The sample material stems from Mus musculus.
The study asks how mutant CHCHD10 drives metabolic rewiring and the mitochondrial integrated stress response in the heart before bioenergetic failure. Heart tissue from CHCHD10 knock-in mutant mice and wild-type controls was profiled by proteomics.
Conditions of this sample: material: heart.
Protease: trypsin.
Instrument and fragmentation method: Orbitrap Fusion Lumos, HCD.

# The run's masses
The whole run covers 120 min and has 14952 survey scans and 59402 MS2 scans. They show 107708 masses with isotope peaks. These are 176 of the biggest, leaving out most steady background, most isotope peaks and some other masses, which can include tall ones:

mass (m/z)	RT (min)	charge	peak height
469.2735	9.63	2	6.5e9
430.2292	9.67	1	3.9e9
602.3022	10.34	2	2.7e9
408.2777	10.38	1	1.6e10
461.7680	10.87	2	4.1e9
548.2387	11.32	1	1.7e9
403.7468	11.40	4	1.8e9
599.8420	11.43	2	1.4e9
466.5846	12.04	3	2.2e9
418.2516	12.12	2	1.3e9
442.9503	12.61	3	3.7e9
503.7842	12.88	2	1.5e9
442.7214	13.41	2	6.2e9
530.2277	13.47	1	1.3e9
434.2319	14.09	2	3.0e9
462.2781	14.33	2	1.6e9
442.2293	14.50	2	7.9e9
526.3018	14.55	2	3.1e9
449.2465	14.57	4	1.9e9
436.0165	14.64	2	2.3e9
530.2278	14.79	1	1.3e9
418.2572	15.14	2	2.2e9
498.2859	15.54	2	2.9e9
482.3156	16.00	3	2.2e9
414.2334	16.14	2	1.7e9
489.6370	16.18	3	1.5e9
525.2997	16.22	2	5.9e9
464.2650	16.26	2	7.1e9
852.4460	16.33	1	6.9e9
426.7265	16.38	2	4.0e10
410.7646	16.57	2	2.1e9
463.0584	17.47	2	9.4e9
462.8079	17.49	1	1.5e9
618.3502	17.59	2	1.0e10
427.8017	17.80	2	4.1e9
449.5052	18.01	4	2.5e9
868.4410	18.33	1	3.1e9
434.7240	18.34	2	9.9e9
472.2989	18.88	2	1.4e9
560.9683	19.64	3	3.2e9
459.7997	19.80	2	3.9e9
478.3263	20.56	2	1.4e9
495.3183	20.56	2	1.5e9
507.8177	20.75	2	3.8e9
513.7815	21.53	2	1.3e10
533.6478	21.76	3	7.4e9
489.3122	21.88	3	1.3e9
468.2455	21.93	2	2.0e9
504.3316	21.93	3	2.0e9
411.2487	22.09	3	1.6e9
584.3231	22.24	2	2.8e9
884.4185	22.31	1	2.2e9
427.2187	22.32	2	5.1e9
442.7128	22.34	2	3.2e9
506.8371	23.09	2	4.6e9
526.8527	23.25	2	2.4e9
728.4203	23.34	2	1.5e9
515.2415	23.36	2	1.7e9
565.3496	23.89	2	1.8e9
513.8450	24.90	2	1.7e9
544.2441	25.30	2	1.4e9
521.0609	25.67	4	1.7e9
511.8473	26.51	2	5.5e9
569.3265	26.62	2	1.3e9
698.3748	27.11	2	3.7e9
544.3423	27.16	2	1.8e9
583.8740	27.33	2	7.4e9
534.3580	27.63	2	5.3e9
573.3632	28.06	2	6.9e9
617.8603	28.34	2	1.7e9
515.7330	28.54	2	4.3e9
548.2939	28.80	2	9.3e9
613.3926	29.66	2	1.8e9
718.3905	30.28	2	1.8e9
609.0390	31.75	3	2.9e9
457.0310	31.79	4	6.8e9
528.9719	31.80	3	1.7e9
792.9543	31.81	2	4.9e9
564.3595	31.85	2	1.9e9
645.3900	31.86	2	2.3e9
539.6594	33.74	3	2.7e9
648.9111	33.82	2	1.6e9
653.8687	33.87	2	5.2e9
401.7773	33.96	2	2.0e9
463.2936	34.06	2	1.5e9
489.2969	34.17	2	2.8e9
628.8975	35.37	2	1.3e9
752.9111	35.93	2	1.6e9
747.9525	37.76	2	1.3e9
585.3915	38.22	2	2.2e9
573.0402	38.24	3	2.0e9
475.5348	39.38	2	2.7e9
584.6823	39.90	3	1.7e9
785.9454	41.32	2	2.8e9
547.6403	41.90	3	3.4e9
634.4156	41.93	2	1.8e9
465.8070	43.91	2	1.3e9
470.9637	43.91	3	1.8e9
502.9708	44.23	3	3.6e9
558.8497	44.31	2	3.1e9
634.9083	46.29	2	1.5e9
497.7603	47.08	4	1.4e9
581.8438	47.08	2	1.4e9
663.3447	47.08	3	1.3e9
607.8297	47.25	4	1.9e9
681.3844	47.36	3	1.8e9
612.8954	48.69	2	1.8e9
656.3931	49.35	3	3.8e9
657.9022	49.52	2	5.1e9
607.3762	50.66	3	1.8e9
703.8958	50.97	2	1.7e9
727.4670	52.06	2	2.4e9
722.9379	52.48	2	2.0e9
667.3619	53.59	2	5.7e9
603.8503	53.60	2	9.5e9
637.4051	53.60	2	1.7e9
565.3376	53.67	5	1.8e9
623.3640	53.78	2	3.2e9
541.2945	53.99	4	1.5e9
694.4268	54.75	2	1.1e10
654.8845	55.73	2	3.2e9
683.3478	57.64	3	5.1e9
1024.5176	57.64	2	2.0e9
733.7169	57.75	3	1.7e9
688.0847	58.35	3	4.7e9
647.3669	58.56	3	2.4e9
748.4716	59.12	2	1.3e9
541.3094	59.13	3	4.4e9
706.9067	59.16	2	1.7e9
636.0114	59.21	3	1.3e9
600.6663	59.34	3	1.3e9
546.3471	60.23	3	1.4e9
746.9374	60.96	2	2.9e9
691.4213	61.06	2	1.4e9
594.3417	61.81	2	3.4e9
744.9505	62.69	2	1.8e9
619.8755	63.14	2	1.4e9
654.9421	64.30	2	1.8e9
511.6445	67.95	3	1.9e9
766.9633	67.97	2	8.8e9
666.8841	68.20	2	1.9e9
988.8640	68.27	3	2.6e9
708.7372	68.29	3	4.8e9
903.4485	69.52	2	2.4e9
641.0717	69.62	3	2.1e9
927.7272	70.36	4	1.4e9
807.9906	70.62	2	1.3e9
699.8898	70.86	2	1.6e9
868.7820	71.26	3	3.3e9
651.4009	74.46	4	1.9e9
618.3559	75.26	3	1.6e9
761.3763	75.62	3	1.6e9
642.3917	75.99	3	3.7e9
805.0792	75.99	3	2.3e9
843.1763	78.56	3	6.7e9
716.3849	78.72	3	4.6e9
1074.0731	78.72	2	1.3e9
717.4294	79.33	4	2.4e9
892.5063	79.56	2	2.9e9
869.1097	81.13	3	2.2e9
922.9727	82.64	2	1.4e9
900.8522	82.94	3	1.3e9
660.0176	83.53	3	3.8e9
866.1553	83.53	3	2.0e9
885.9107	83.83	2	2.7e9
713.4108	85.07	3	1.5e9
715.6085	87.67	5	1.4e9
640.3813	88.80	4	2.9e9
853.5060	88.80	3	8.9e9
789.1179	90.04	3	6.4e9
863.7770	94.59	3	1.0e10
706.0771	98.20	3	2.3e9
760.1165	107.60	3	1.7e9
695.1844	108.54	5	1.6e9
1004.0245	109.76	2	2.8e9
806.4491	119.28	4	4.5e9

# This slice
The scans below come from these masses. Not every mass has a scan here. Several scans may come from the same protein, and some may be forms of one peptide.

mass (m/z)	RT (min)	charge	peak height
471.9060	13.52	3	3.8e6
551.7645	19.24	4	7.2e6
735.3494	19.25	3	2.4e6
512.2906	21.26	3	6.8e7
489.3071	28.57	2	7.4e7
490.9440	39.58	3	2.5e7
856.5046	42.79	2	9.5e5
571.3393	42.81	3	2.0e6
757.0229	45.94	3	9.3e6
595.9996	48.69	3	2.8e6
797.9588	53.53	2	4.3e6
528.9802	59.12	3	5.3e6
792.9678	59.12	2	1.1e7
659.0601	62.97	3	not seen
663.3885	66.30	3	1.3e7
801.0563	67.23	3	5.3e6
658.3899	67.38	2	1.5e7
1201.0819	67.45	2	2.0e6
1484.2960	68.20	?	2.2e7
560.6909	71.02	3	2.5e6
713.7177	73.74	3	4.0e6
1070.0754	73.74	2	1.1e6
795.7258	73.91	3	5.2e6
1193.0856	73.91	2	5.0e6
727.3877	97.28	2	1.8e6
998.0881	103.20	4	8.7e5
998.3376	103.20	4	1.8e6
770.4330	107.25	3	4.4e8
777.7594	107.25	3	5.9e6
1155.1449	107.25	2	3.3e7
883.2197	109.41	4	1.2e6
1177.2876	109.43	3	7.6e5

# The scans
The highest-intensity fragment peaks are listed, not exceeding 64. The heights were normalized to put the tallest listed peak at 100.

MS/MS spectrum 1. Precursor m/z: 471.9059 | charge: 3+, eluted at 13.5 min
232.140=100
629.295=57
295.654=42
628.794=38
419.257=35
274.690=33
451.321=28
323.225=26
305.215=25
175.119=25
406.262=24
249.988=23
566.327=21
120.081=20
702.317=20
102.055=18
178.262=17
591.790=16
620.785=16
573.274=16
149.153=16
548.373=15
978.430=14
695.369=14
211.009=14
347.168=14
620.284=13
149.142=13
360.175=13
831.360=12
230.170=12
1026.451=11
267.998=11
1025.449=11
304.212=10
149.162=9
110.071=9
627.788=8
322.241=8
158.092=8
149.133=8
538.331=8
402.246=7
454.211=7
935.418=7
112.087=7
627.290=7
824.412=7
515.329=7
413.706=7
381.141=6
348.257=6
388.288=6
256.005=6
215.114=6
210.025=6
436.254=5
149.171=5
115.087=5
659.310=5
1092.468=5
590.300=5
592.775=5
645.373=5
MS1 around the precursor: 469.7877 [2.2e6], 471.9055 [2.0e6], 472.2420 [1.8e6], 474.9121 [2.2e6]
Candidates:
#1 (+304.21)-NFEESRDGR - firm
Source protein: DnaJ homolog subfamily C member 8 (Dnajc8, Q6NZB0)
Ions assigned: E immonium = 102.055, R-NH3 immonium = 112.087, F immonium = 120.081, y1-NH3 = 158.092, y1 = 175.119, y2-NH3 = 215.114, y2 = 232.140, y5^2 = 295.654, intact tag = 305.215, y3 = 347.168, y6^2 = 360.175, b1 = 419.257, a2 = 538.331, b2 = 566.327, y5-NH3 = 573.274, y5 = 590.300, b7^2 = 591.790, b3 = 695.369, y6-NH3 = 702.317, b4 = 824.412, y7-NH3 = 831.360, y8-NH3 = 978.430

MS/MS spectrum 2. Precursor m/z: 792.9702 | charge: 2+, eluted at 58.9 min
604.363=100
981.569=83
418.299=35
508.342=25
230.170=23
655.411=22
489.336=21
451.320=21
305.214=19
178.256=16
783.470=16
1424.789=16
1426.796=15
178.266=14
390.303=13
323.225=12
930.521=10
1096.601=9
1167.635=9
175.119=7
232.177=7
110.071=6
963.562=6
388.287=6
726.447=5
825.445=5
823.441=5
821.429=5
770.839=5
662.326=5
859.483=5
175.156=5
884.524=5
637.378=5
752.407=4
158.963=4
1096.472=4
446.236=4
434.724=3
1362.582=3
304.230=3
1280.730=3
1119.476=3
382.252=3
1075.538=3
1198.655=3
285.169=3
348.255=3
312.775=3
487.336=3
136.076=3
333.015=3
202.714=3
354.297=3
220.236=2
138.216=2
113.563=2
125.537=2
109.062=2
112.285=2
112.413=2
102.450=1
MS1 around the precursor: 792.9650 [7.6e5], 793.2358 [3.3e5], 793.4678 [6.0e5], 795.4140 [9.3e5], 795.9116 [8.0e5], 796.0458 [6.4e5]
Candidates:
#1 (+304.21)-LADPTGAFGK(+304.21) - firm
Source protein: Peroxiredoxin-5, mitochondrial (Prdx5, P99029)
Ions assigned: intact tag = 305.214, a1 = 390.303, b1 = 418.299, y1 = 451.320, b2 = 489.336, y2 = 508.342, b3 = 604.363, y3 = 655.411, y4 = 726.447, y5 = 783.470, b6 = 859.483, y6 = 884.524, b7 = 930.521, y7-H2O = 963.562, y7 = 981.569, y8 = 1096.601, y9 = 1167.635

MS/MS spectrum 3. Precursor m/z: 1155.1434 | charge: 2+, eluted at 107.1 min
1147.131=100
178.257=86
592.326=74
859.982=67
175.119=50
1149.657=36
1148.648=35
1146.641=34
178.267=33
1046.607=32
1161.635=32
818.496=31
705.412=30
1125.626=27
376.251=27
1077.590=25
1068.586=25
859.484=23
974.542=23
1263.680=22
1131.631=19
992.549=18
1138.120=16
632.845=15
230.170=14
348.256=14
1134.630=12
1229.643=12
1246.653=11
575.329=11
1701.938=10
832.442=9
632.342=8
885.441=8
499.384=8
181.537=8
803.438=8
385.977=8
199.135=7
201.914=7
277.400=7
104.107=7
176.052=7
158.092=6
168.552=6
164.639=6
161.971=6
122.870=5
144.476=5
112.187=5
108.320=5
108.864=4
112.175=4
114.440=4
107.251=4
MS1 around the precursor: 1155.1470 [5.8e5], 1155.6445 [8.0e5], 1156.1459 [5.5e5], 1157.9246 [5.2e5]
Candidates:
#1 (+304.21)-ATDLLLDDSLVSLFGNRR - good
Source protein: Peroxiredoxin-5, mitochondrial (Prdx5, P99029)
Ions assigned: y1-NH3 = 158.092, y1 = 175.119, a1 = 348.256, b1 = 376.251, b3 = 592.326, y11^2 = 632.342, b4 = 705.412, b5 = 818.496, y7-NH3 = 832.442, y15^2 = 859.484, b7 = 1046.607, y10-NH3 = 1131.631, precursor-NH3^2 = 1146.641, y10 = 1148.648, y10 M+1 = 1149.657, b8 = 1161.635, y11-NH3 = 1246.653, y11 = 1263.680

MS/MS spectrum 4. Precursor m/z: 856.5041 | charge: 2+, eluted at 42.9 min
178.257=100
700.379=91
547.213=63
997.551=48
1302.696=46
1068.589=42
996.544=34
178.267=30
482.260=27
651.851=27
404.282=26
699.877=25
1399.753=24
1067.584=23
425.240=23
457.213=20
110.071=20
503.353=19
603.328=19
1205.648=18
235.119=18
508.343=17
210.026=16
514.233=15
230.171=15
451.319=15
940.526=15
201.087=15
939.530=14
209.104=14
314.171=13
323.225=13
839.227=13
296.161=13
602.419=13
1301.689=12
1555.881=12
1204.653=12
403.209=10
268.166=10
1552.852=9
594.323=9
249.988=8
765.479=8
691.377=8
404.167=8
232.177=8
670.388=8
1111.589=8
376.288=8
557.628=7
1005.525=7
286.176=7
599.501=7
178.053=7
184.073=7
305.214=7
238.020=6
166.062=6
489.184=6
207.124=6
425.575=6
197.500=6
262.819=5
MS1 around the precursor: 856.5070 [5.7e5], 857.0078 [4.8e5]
Candidates:
#1 (+304.21)-VVVC(+57.02)GQASVGK(+304.21) - good
Source protein: NF-kappa-B inhibitor-interacting Ras-like protein 2 (Nkiras2, Q9CR56)
Ions assigned: intact tag = 305.214, a1 = 376.288, b1 = 404.282, y1 = 451.319, b2 = 503.353, y2 = 508.343, b3 = 602.419, y5 = 765.479

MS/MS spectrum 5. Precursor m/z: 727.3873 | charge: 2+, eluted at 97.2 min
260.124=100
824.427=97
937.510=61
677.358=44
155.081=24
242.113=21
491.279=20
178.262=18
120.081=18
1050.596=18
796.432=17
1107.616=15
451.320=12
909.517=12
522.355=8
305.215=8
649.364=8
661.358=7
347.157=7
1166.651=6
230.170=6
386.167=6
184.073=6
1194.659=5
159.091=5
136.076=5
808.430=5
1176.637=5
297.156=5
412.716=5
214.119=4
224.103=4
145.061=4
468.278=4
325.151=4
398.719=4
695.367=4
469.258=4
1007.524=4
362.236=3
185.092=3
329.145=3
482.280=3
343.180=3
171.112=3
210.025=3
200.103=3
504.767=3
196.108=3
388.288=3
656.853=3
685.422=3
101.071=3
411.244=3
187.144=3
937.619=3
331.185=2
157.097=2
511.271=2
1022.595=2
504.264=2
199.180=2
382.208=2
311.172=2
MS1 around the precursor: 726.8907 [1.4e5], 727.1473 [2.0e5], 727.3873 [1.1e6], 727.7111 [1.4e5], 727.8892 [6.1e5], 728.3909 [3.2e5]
Candidates:
#1 (+304.21)-GEWFLLGSPGS - firm
Source protein: MMS19 nucleotide excision repair protein homolog (Mms19, Q9D071)
Ions assigned: F immonium = 120.081, y2-H2O = 145.061, int(PG) = 155.081, int(SP-CO) = 157.097, W immonium = 159.091, int(LG) = 171.112, int(SP) = 185.092, y3-H2O = 242.113, y3 = 260.124, intact tag = 305.215, y4-H2O = 329.145, y4 = 347.157, b1 = 362.236, y5-H2O = 386.167, b2 = 491.279, a3 = 649.364, b3 = 677.358, a4 = 796.432, b4 = 824.427, a5 = 909.517, b5 = 937.510, a6 = 1022.595, b6 = 1050.596, b7 = 1107.616, a8 = 1166.651, b8-H2O = 1176.637, b8 = 1194.659

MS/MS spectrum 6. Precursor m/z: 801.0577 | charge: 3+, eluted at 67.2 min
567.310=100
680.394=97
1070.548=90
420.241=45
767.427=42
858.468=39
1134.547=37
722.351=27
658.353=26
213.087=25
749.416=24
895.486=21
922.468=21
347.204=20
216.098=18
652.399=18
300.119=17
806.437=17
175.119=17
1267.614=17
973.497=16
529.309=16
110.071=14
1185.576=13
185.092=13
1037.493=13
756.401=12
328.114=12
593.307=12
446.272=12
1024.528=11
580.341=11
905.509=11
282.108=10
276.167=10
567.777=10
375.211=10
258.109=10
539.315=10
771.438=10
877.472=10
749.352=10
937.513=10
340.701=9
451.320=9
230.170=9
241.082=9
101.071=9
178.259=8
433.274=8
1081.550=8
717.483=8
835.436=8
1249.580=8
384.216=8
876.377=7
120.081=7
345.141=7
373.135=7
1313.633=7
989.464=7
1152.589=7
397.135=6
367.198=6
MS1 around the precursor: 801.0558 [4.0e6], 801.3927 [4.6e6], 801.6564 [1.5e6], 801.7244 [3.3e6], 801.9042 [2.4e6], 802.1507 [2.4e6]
Candidates:
#1 (+304.21)-DFLSQEGADPDSIEM(+15.99)VATR - firm
Source protein: Laminin subunit beta-2 (Lamb2, Q61292)
Ions assigned: Q immonium = 101.071, F immonium = 120.081, y1 = 175.119, int(DP-CO) = 185.092, int(DP) = 213.087, int(SQ) = 216.098, int(QE) = 258.109, y2 = 276.167, int(PDS-H2O) = 282.108, int(PDS) = 300.119, int(DPD) = 328.114, int(SQE) = 345.141, y3 = 347.204, int(EGAD) = 373.135, b1 = 420.241, y4 = 446.272, y5-CH4SO = 529.309, a2 = 539.315, b2 = 567.310, y10^2 = 567.777, y5 = 593.307, a3 = 652.399, y6-CH4SO = 658.353, b3 = 680.394, y6 = 722.351, b4-H2O = 749.416, b4 = 767.427, y7-CH4SO = 771.438, y7 = 835.436, y8-CH4SO = 858.468, b5-H2O = 877.472, b5 = 895.486, y8 = 922.468, y9-CH4SO = 973.497, b6 = 1024.528, y9 = 1037.493, y10-CH4SO = 1070.548, b7 = 1081.550, y10 = 1134.547, b8 = 1152.589, y11-CH4SO = 1185.576, y11 = 1249.580, b9 = 1267.614, y13-CH4SO = 1313.633

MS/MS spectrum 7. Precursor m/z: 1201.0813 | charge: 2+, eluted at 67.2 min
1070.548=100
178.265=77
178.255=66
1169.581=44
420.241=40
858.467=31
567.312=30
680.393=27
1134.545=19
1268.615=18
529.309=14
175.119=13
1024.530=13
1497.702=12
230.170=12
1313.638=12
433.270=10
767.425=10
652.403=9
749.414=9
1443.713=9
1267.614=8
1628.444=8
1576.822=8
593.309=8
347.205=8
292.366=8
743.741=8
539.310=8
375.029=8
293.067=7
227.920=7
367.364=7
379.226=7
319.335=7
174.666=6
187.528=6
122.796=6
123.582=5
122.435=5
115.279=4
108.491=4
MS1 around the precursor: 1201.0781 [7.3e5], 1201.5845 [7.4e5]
The same neutral mass as scan 6, at another charge and at about the same time. Recurring here: that scan's b3, b4, b6, b9, y1, y3, y5 and y10.
Candidates:
#1 (+304.21)-DFLSQEGADPDSIEM(+15.99)VATR - firm
Source protein: Laminin subunit beta-2 (Lamb2, Q61292)
Ions assigned: y1 = 175.119, y3 = 347.205, b1 = 420.241, y5-CH4SO = 529.309, a2 = 539.310, b2 = 567.312, y5 = 593.309, a3 = 652.403, b3 = 680.393, b4-H2O = 749.414, b4 = 767.425, y8-CH4SO = 858.467, b6 = 1024.530, y10-CH4SO = 1070.548, y10 = 1134.545, b9 = 1267.614, y13-CH4SO = 1313.638

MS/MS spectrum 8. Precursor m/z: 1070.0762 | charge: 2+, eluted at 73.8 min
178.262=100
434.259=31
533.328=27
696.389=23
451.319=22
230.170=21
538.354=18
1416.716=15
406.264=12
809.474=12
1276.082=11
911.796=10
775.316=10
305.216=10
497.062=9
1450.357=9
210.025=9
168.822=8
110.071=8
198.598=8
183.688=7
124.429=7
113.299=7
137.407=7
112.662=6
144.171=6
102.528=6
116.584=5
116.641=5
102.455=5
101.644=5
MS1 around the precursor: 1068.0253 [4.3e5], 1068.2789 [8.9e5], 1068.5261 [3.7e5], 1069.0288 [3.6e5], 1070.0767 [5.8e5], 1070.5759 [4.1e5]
Candidates:
#1 (+304.21)-EVYLSGSFNNWSK(+304.21) - firm
Source protein: 5'-AMP-activated protein kinase subunit beta-1 (Prkab1, Q9R078)
Ions assigned: intact tag = 305.216, a1 = 406.264, b1 = 434.259, y1 = 451.319, b2 = 533.328, y2 = 538.354, b3 = 696.389, b4 = 809.474

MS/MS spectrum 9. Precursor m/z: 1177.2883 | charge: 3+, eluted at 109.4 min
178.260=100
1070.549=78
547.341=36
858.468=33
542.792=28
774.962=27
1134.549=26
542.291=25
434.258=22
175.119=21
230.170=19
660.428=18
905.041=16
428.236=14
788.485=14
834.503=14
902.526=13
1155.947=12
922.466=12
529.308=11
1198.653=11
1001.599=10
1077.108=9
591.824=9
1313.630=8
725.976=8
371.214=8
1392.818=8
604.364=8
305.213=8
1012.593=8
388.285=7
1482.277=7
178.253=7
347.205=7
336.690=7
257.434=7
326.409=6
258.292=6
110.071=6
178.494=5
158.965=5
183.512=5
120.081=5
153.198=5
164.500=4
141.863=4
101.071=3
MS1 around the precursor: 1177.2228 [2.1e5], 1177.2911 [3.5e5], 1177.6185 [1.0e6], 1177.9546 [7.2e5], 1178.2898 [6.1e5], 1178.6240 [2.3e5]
Relative to scan 6, the neutral mass is about 1128.69 Da heavier. Recurring here: scan 6's y1, y3, y8 and y10.
Candidates:
#1 (+304.21)-ELIQNVK(+304.21)DFLSQEGADPDSIEM(+15.99)VATR - firm
Source protein: Laminin subunit beta-2 (Lamb2, Q61292)
Ions assigned: Q immonium = 101.071, F immonium = 120.081, y1 = 175.119, intact tag = 305.213, y3 = 347.205, b1 = 434.258, y5-CH4SO = 529.308, b2 = 547.341, b3 = 660.428, b8^2 = 774.962, b4 = 788.485, y8-CH4SO = 858.468, b5 = 902.526, b10^2 = 905.041, y8 = 922.466, b6 = 1001.599, b12^2 = 1012.593, y10-CH4SO = 1070.549, b13^2 = 1077.108, y10 = 1134.549, precursor-CH4SO^3 = 1155.947, b16^2 = 1198.653, y13-CH4SO = 1313.630

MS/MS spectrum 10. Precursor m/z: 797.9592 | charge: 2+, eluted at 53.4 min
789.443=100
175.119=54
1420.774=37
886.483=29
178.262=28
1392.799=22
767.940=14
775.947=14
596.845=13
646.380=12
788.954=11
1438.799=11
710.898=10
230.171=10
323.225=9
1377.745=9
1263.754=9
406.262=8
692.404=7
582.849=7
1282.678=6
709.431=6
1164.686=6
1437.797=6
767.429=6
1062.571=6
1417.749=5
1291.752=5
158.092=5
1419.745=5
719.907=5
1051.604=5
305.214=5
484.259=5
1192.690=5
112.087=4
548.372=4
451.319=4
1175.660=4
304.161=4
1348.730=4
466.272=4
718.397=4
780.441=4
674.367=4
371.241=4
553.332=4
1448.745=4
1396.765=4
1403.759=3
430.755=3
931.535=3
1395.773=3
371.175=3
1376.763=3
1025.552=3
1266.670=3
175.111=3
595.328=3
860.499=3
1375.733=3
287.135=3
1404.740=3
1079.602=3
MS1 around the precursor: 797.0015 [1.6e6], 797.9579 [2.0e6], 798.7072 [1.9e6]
Candidates:
#1 (+304.21)-TFRPAAMLVER - firm
Source protein: Laminin subunit beta-2 (Lamb2, Q61292)
Ions assigned: R-NH3 immonium = 112.087, y1-NH3 = 158.092, y1 = 175.119, y2-NH3 = 287.135, y2 = 304.161, intact tag = 305.214, int(PAAM) = 371.175, b1 = 406.262, b5-NH3^2 = 430.755, b6-NH3^2 = 466.272, int(PAAML) = 484.259, b2 = 553.332, y10^2 = 595.328, b8^2 = 596.845, b9^2 = 646.380, b3-NH3 = 692.404, b3 = 709.431, b10^2 = 710.898, y6 = 718.397, precursor-H2O^2 = 788.954, b5-NH3 = 860.499, y8 = 886.483, b6-NH3 = 931.535, y9-NH3 = 1025.552, a7 = 1051.604, b7-NH3 = 1062.571, b7 = 1079.602, a8 = 1164.686, b8-NH3 = 1175.660, b8 = 1192.690, a9 = 1263.754, b9 = 1291.752, b10-NH3 = 1403.759

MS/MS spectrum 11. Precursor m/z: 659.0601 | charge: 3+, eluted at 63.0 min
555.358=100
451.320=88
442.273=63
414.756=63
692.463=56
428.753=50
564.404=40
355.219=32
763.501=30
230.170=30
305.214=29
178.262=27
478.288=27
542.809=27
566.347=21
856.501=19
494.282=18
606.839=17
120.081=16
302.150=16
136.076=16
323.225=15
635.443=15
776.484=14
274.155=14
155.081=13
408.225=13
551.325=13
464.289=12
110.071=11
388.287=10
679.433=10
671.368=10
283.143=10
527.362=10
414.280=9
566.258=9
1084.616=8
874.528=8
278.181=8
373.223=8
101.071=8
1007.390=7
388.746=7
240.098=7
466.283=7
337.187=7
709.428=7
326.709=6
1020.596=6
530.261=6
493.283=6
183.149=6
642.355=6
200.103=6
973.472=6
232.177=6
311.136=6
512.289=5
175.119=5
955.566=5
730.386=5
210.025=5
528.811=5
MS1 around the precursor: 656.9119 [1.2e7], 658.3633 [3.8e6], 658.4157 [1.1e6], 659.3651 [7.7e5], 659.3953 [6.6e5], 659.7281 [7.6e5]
Candidates:
#1 (+304.21)-HLPGFVEQAGALK(+304.21) - firm
Source protein: Peroxiredoxin-5, mitochondrial (Prdx5, P99029)
Ions assigned: Q immonium = 101.071, H immonium = 110.071, F immonium = 120.081, int(PG) = 155.081, int(QA) = 200.103, b2^2 = 278.181, int(PGF) = 302.150, intact tag = 305.214, b3^2 = 326.709, b4^2 = 355.219, a1 = 414.280, b5^2 = 428.753, b1 = 442.273, y1 = 451.320, b6^2 = 478.288, a2 = 527.362, int(PGFVE) = 530.261, b7^2 = 542.809, b2 = 555.358, y2 = 564.404, b8^2 = 606.839, y3 = 635.443, b9^2 = 642.355, y4 = 692.463, b4 = 709.428, y5 = 763.501, b5 = 856.501, y6-NH3 = 874.528, b6 = 955.566, y7 = 1020.596, b7 = 1084.616

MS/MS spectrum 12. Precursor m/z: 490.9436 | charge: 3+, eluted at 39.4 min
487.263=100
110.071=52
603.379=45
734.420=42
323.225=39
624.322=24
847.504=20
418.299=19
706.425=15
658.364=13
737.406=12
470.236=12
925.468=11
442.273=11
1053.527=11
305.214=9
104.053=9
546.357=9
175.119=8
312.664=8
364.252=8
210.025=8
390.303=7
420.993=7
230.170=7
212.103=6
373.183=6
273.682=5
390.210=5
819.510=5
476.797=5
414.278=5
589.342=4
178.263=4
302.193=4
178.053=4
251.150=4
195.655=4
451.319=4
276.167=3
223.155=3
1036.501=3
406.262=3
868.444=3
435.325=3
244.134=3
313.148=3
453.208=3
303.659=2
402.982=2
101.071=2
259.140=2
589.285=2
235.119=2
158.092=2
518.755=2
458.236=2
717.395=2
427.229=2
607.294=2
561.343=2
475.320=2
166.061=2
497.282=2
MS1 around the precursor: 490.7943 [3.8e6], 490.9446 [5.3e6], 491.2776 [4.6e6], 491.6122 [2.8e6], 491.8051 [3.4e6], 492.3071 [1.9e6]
Candidates:
#1 (+304.21)-IQGMLHPNTR - firm
Source protein: Laminin subunit beta-2 (Lamb2, Q61292)
Ions assigned: Q immonium = 101.071, M immonium = 104.053, H immonium = 110.071, y1-NH3 = 158.092, y1 = 175.119, int(PN) = 212.103, int(LH-CO) = 223.155, int(HP) = 235.119, y4^2 = 244.134, int(LH) = 251.150, y2-NH3 = 259.140, y2 = 276.167, y5-H2O^2 = 303.659, intact tag = 305.214, y5^2 = 312.664, int(PNT) = 313.148, y3-NH3 = 373.183, y3 = 390.210, a1 = 390.303, b1 = 418.299, y4-NH3 = 470.236, y4 = 487.263, y9-NH3^2 = 518.755, b2 = 546.357, b3 = 603.379, y5-NH3 = 607.294, y5 = 624.322, a4 = 706.425, b4-NH3 = 717.395, b4 = 734.420, y6 = 737.406, a5 = 819.510, b5 = 847.504, y7 = 868.444, y8 = 925.468, y9-NH3 = 1036.501, y9 = 1053.527

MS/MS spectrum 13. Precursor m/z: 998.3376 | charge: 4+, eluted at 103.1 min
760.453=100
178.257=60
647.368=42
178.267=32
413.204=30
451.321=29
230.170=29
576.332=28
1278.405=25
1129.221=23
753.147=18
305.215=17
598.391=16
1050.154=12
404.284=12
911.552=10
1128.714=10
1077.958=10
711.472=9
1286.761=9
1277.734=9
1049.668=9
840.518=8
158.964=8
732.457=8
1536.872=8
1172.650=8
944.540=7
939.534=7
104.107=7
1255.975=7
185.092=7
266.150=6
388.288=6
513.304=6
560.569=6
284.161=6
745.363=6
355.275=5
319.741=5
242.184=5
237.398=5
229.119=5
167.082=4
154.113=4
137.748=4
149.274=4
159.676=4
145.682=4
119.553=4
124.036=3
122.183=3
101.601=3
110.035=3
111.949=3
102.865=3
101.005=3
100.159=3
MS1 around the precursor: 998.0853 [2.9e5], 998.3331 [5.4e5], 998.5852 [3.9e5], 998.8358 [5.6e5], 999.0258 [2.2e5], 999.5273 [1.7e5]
Candidates:
#1 (+304.21)-VGDAIPSVEVFEGEPGK(+304.21)K(+304.21)VNLAELFK(+304.21) picked at isotope +1 - fair
#2 (+304.21)-VGDAIPSVEVFEGEPGK(+304.21)K(+304.21)VN(+0.98)LAELFK(+304.21) - speculative
Source protein: Peroxiredoxin-5, mitochondrial (Prdx5, P99029)
Ions assigned for the first candidate: int(PSV-H2O) = 266.150, int(PSV) = 284.161, intact tag = 305.215, b1 = 404.284, int(PSVE) = 413.204, y1 = 451.321, b3 = 576.332, y2 = 598.391, b4 = 647.368, y3 = 711.472, a5 = 732.457, b5 = 760.453, y4 = 840.518, y5 = 911.552, b7 = 944.540, y12^2 = 1128.714, y12^2 M+1 = 1129.221, b9 = 1172.650

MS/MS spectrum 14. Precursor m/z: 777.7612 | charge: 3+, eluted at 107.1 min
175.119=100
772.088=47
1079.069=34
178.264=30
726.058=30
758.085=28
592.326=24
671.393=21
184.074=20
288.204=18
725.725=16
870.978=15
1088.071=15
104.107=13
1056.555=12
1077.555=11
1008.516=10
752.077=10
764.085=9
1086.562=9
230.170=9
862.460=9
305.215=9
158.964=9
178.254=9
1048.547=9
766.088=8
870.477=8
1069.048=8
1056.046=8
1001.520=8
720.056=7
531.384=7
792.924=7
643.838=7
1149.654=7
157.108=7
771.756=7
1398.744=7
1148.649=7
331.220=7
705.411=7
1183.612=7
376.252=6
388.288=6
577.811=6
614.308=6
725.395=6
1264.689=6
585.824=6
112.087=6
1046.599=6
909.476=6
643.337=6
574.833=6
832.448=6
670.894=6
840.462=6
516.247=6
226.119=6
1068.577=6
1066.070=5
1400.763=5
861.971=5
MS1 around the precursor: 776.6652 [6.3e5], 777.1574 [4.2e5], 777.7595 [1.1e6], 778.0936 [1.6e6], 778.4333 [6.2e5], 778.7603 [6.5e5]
Candidates:
#1 (+304.21)-ATDLLLDDSLVSLFGNRR, carrying a sodium ion in place of a proton (+21.982 Da) at an undetermined site - tentative
Source protein: Peroxiredoxin-5, mitochondrial (Prdx5, P99029), if the peptide is right
Ions assigned: R-NH3 immonium = 112.087, y1-H2O = 157.108, y1 = 175.119, intact tag = 305.215, y2 = 331.220, b1 = 376.252, y10^2 = 574.833, b3 = 592.326, y11^2 = 643.337, y11^2 M+1 = 643.838, b4 = 705.411, precursor-H2O^3 = 771.756, precursor-NH3^3 = 772.088, y7-NH3 = 832.448, y15-NH3^2 = 861.971, y15^2 = 870.477, y15^2 M+1 = 870.978, b7 = 1046.599, b17^2 = 1079.069, y10 = 1148.649, y10 M+1 = 1149.654, b8 = 1183.612

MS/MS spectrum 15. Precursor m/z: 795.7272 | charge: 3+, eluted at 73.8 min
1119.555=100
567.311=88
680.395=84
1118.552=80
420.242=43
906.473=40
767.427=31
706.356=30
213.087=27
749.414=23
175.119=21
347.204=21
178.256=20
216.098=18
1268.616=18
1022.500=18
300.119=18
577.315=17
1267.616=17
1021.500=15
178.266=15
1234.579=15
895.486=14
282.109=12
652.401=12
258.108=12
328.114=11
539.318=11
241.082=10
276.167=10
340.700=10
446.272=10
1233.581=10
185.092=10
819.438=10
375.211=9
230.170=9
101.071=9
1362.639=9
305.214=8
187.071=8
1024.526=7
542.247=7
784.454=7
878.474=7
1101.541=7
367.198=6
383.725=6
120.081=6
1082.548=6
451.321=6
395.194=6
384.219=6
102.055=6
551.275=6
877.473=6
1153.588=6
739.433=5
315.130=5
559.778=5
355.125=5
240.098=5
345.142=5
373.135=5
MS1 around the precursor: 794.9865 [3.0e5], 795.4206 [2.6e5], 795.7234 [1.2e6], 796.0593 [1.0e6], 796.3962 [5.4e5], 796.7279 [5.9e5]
Against scan 7, this peptide measures about 15.99 Da lighter. Shared peaks include scan 7's b1, b2, b3, b4, b6, b9, y1 and y3. Shifted by that mass: scan 7's y5 to 577.315, y10 to 1118.552.
Candidates:
#1 (+304.21)-DFLSQEGADPDSIEMVATR - firm
Source protein: Laminin subunit beta-2 (Lamb2, Q61292)
Ions assigned: Q immonium = 101.071, E immonium = 102.055, F immonium = 120.081, y1 = 175.119, int(DP-CO) = 185.092, int(EG) = 187.071, int(DP) = 213.087, int(SQ) = 216.098, int(QE-H2O) = 240.098, int(QE) = 258.108, y2 = 276.167, int(PDS-H2O) = 282.109, int(PDS) = 300.119, intact tag = 305.214, int(QEG) = 315.130, int(DPD) = 328.114, int(SQE) = 345.142, y3 = 347.204, int(EGAD) = 373.135, b1 = 420.242, y4 = 446.272, a2 = 539.318, int(PDSIE) = 542.247, y10^2 = 559.778, b2 = 567.311, y5 = 577.315, a3 = 652.401, b3 = 680.395, y6 = 706.356, a4 = 739.433, b4-H2O = 749.414, b4 = 767.427, y7 = 819.438, b5-H2O = 877.473, b5 = 895.486, y8 = 906.473, y9 = 1021.500, y9 M+1 = 1022.500, b6 = 1024.526, y10 = 1118.552, y10 M+1 = 1119.555, y11 = 1233.581, y11 M+1 = 1234.579, b9 = 1267.616, b9 M+1 = 1268.616

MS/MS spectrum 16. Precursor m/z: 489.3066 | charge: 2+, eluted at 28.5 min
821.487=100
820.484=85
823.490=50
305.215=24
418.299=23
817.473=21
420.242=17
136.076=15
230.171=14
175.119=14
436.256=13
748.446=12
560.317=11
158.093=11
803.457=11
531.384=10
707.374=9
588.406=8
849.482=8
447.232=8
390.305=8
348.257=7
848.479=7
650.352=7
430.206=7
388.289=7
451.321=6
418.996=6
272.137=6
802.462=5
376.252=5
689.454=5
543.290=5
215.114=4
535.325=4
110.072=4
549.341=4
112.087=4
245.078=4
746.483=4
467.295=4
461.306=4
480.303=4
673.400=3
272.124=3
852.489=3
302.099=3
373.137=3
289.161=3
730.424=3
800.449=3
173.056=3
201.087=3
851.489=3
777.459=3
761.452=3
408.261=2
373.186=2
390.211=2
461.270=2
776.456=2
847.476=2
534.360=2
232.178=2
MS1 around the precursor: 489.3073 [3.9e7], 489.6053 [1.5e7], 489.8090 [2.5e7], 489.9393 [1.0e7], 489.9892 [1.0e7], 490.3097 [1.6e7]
Candidates:
#1 (+304.21)-LIGTGGR - firm
Source protein: Laminin subunit beta-2 (Lamb2, Q61292)
Ions assigned: R-NH3 immonium = 112.087, y1-NH3 = 158.093, y1 = 175.119, y2-NH3 = 215.114, y3-NH3 = 272.137, y3 = 289.161, intact tag = 305.215, y4-NH3 = 373.186, y4 = 390.211, a1 = 390.305, b1 = 418.299, y5-NH3 = 430.206, y5 = 447.232, precursor-H2O^2 = 480.303, b2 = 531.384, y6-NH3 = 543.290, y6 = 560.317, b3 = 588.406, b4 = 689.454, b5 = 746.483

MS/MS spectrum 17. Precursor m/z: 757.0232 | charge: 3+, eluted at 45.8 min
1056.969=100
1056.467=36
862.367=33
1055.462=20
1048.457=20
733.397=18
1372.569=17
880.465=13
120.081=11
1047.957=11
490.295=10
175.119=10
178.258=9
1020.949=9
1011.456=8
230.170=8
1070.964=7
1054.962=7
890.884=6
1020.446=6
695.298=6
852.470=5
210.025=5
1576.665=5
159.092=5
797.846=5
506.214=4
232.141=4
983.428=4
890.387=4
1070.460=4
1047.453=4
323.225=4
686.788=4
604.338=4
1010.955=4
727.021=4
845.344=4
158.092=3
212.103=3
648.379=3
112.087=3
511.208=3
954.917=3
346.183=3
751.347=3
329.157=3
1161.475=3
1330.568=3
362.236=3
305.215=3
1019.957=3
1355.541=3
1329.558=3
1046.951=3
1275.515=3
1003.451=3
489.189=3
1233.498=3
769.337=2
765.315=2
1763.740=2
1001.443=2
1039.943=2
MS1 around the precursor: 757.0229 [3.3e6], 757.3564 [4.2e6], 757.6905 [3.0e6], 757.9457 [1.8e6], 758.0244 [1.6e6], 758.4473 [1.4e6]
Candidates:
#1 (+304.21)-GQWGFPNC(+57.02)RPC(+57.02)VC(+57.02)NGR - firm
Source protein: Laminin subunit beta-2 (Lamb2, Q61292)
Ions assigned: R-NH3 immonium = 112.087, F immonium = 120.081, y1-NH3 = 158.092, W immonium = 159.092, y1 = 175.119, y2 = 232.141, intact tag = 305.215, y3-NH3 = 329.157, y3 = 346.183, b1 = 362.236, y4-NH3 = 489.189, b2 = 490.295, y4 = 506.214, a3 = 648.379, y11-NH3^2 = 686.788, y11^2 = 695.298, b4 = 733.397, precursor-NH3^3 = 751.347, y6 = 765.315, y7-NH3 = 845.344, a5 = 852.470, y7 = 862.367, b5 = 880.465, y14^2 = 890.387, y14^2 M+1 = 890.884, y8-NH3 = 1001.443, b14-NH3^2 = 1010.955, b14-NH3^2 M+1 = 1011.456, y9-NH3 = 1161.475, y10-NH3 = 1275.515, y11-NH3 = 1372.569, y13-NH3 = 1576.665

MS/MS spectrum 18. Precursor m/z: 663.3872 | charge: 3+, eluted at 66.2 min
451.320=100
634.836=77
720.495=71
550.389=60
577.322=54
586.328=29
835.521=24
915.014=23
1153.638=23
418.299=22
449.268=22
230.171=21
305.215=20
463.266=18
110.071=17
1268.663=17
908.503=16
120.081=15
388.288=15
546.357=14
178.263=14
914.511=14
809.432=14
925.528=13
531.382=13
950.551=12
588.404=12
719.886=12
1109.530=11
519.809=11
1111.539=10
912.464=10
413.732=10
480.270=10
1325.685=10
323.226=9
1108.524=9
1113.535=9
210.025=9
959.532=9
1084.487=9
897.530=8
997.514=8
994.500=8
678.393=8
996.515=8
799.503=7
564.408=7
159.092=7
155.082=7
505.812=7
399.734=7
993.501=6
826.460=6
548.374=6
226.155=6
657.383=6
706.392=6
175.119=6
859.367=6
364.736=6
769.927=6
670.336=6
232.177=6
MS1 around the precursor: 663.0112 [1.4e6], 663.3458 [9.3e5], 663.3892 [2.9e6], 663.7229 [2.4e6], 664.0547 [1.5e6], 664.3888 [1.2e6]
Candidates:
#1 (+304.21)-RFSMVIDN(+0.98)GIVK(+304.21) - firm
Source protein: Peroxiredoxin-5, mitochondrial (Prdx5, P99029)
Ions assigned: F immonium = 120.081, intact tag = 305.215, b4^2 = 413.732, y1 = 451.320, b5^2 = 463.266, b6^2 = 519.809, y2 = 550.389, b7^2 = 577.322, b8^2 = 634.836, precursor-H2O^3 = 657.383, b3-NH3 = 678.393, b10^2 = 719.886, y4 = 720.495, b4-NH3 = 809.432, b4 = 826.460, y5 = 835.521, a5 = 897.530, b5-NH3 = 908.503, b5 = 925.528, y6 = 950.551, b7 = 1153.638, b8 = 1268.663, b9 = 1325.685

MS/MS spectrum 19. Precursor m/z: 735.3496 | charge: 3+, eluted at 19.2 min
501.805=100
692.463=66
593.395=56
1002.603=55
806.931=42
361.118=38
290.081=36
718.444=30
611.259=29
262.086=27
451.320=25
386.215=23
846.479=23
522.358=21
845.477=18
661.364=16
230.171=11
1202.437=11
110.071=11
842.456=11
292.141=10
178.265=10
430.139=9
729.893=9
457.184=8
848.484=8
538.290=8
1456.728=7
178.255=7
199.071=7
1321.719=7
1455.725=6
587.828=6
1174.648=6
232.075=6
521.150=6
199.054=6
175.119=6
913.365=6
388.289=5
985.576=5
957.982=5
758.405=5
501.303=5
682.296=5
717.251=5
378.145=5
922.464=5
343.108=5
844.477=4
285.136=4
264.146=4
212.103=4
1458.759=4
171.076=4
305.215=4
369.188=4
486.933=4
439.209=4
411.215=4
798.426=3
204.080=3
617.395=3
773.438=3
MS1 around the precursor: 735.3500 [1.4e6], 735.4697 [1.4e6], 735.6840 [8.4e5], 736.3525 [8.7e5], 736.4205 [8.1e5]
Candidates:
#1 C(+57.02)EAC(+57.02)APGHFGDPSK(+304.21)PGGR - firm
Source protein: Laminin subunit beta-2 (Lamb2, Q61292)
Ions assigned: H immonium = 110.071, y1 = 175.119, int(AC(+57.02)-CO) = 204.080, int(PGG) = 212.103, int(AC(+57.02)) = 232.075, a2 = 262.086, int(HF) = 285.136, b2 = 290.081, int(PGH) = 292.141, intact tag = 305.215, b3-H2O = 343.108, b3 = 361.118, y4-NH3 = 369.188, y4 = 386.215, int(PGHF) = 439.209, int(HFGD) = 457.184, y7^2 = 501.805, b4 = 521.150, y9^2 = 587.828, int(PGHFGD) = 611.259, int(PSK(+304.21)) = 617.395, y10^2 = 661.364, y11^2 = 729.893, y12^2 = 758.405, y13^2 = 806.931, y14^2 = 842.456, y15^2 = 922.464, y16^2 = 957.982, y7-NH3 = 985.576, y7 = 1002.603, y9 = 1174.648, b11 = 1202.437, y10 = 1321.719

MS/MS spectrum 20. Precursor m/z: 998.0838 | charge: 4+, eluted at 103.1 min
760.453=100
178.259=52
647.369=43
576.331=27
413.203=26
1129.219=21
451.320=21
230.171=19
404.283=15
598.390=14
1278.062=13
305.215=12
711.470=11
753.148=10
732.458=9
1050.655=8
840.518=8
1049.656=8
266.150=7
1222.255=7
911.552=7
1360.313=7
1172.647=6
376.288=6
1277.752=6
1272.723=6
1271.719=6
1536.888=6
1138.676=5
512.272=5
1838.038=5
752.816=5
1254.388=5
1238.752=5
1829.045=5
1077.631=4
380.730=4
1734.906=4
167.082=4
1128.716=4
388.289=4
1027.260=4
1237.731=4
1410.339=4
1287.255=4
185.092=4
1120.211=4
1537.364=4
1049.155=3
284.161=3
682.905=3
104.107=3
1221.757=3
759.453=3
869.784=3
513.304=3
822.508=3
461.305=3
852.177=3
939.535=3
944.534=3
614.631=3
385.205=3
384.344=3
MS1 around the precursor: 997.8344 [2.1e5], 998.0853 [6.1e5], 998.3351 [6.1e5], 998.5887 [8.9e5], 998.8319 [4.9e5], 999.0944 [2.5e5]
Candidates:
#1 (+304.21)-VGDAIPSVEVFEGEPGK(+304.21)K(+304.21)VNLAELFK(+304.21) - firm
Source protein: Peroxiredoxin-5, mitochondrial (Prdx5, P99029)
Ions assigned: int(PS-H2O) = 167.082, int(PS) = 185.092, int(PSV-H2O) = 266.150, int(PSV) = 284.161, intact tag = 305.215, a1 = 376.288, b1 = 404.283, int(PSVE) = 413.203, y1 = 451.320, b2 = 461.305, int(PSVEV) = 512.272, b3 = 576.331, y2 = 598.390, b4 = 647.369, y3 = 711.470, a5 = 732.458, y12^3 = 752.816, y12^3 M+1 = 753.148, b5 = 760.453, y4-H2O = 822.508, y4 = 840.518, y5 = 911.552, b7 = 944.534, y12-NH3^2 = 1120.211, y12^2 = 1128.716, y7 = 1138.676, b9 = 1172.647, y14^2 = 1221.757, y14^2 M+1 = 1222.255, y8 = 1237.731, b10 = 1271.719, b10 M+1 = 1272.723, y15-NH3^2 = 1277.752

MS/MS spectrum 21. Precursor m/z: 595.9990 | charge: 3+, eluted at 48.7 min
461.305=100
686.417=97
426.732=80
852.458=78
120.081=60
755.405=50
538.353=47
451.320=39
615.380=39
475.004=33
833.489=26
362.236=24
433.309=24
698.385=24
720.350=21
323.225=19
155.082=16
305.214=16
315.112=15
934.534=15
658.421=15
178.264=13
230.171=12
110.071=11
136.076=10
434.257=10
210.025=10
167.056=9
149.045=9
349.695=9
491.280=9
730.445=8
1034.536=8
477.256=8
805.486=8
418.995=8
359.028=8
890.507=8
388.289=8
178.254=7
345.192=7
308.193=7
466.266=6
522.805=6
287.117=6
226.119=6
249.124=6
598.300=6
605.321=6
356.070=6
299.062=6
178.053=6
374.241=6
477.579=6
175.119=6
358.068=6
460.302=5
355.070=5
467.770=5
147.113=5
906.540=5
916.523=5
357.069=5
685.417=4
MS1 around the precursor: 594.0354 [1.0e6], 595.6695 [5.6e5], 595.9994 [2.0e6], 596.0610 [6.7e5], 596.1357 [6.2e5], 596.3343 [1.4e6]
Candidates:
#1 (+304.21)-GVPGAFTPGC(+57.02)SK(+304.21) - firm
Source protein: Peroxiredoxin-5, mitochondrial (Prdx5, P99029)
Ions assigned: F immonium = 120.081, int(PG) = 155.082, int(PGA) = 226.119, int(FT) = 249.124, intact tag = 305.214, int(PGC(+57.02)) = 315.112, y3^2 = 349.695, b1 = 362.236, y5^2 = 426.732, a2 = 433.309, y1 = 451.320, b2 = 461.305, y6^2 = 477.256, y2 = 538.353, b4 = 615.380, a5 = 658.421, b5 = 686.417, y3 = 698.385, y4 = 755.405, a6 = 805.486, b6 = 833.489, y5 = 852.458, a7 = 906.540, b7-H2O = 916.523, b7 = 934.534

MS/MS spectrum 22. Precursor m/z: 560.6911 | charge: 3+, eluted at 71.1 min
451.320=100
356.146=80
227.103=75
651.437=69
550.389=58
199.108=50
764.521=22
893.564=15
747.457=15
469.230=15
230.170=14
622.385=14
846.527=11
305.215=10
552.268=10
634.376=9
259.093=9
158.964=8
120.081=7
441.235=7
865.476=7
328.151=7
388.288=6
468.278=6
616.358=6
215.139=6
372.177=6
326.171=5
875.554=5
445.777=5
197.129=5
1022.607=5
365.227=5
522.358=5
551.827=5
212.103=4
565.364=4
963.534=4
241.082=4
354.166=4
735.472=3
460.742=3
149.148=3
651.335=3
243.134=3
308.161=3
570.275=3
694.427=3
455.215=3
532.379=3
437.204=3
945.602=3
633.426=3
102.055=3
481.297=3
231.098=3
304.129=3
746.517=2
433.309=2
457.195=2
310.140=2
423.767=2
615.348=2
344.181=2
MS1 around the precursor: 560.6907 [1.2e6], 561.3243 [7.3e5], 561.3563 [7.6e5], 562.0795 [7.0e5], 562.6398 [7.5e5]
Candidates:
#1 (+304.21)-EVTIVVLGNK(+304.21) - firm
Source protein: NF-kappa-B inhibitor-interacting Ras-like protein 2 (Nkiras2, Q9CR56)
Ions assigned: E immonium = 102.055, intact tag = 305.215, y1-H2O = 433.309, y1 = 451.320, y2 = 565.364, b3-H2O = 616.358, y3 = 622.385, b3 = 634.376, y4 = 735.472, b4 = 747.457, b5 = 846.527, b6 = 945.602

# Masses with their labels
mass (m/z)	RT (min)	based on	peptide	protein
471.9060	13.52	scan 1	(+304.21)-NFEESRDGR	Dnajc8
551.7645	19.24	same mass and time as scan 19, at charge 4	C(+57.02)EAC(+57.02)APGHFGDPSK(+304.21)PGGR	Lamb2
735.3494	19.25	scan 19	C(+57.02)EAC(+57.02)APGHFGDPSK(+304.21)PGGR	Lamb2
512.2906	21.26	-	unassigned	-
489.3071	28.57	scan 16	(+304.21)-LIGTGGR	Lamb2
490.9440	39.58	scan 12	(+304.21)-IQGMLHPNTR	Lamb2
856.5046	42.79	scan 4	(+304.21)-VVVC(+57.02)GQASVGK(+304.21)	Nkiras2
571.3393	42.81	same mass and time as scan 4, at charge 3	(+304.21)-VVVC(+57.02)GQASVGK(+304.21)	Nkiras2
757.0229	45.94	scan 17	(+304.21)-GQWGFPNC(+57.02)RPC(+57.02)VC(+57.02)NGR	Lamb2
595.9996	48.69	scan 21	(+304.21)-GVPGAFTPGC(+57.02)SK(+304.21)	Prdx5
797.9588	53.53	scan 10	(+304.21)-TFRPAAMLVER	Lamb2
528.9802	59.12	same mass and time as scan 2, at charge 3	(+304.21)-LADPTGAFGK(+304.21)	Prdx5
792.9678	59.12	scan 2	(+304.21)-LADPTGAFGK(+304.21)	Prdx5
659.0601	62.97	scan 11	(+304.21)-HLPGFVEQAGALK(+304.21)	Prdx5
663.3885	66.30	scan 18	(+304.21)-RFSMVIDN(+0.98)GIVK(+304.21)	Prdx5
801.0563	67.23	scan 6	(+304.21)-DFLSQEGADPDSIEM(+15.99)VATR	Lamb2
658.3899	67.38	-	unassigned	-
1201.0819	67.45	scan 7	(+304.21)-DFLSQEGADPDSIEM(+15.99)VATR	Lamb2
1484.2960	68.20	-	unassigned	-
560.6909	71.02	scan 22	(+304.21)-EVTIVVLGNK(+304.21)	Nkiras2
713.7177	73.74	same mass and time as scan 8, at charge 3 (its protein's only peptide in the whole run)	(+304.21)-EVYLSGSFNNWSK(+304.21)	Prkab1 (rests on one peptide)
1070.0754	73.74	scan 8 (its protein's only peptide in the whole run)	(+304.21)-EVYLSGSFNNWSK(+304.21)	Prkab1 (rests on one peptide)
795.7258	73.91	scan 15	(+304.21)-DFLSQEGADPDSIEMVATR	Lamb2
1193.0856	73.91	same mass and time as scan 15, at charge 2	(+304.21)-DFLSQEGADPDSIEMVATR	Lamb2
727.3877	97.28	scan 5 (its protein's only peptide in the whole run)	(+304.21)-GEWFLLGSPGS	Mms19 (rests on one peptide)
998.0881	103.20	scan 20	(+304.21)-VGDAIPSVEVFEGEPGK(+304.21)K(+304.21)VNLAELFK(+304.21)	Prdx5
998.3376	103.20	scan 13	(+304.21)-VGDAIPSVEVFEGEPGK(+304.21)K(+304.21)VNLAELFK(+304.21) picked at isotope +1 (uncertain)	Prdx5
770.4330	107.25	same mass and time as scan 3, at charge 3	(+304.21)-ATDLLLDDSLVSLFGNRR	Prdx5
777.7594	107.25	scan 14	(+304.21)-ATDLLLDDSLVSLFGNRR with a sodium ion in place of a proton (+21.982 Da) (unlocalised) (only a guess)	Prdx5, if the peptide is right
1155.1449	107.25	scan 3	(+304.21)-ATDLLLDDSLVSLFGNRR	Prdx5
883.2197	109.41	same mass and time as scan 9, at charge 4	(+304.21)-ELIQNVK(+304.21)DFLSQEGADPDSIEM(+15.99)VATR	Lamb2
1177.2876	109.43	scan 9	(+304.21)-ELIQNVK(+304.21)DFLSQEGADPDSIEM(+15.99)VATR	Lamb2

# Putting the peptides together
- Scans 2, 3, 11, 13, 18, 20 and 21: 6 peptides of Peroxiredoxin-5, mitochondrial (Prdx5, P99029). These scans cover residues 54-79, 87-98, 100-112, 146-173 and 176-187 of its 210 residues. Scan 14 may belong here too.
- Scans 4 and 22: 2 peptides of NF-kappa-B inhibitor-interacting Ras-like protein 2 (Nkiras2, Q9CR56). These scans cover residues 7-17 and 112-121 of its 191 residues.
- Scans 6, 7, 9, 10, 12, 15, 16, 17 and 19: 7 peptides of Laminin subunit beta-2 (Lamb2, Q61292). These scans cover residues 157-167, 667-676, 698-704, 868-883, 966-983 and 1515-1540 of its 1799 residues.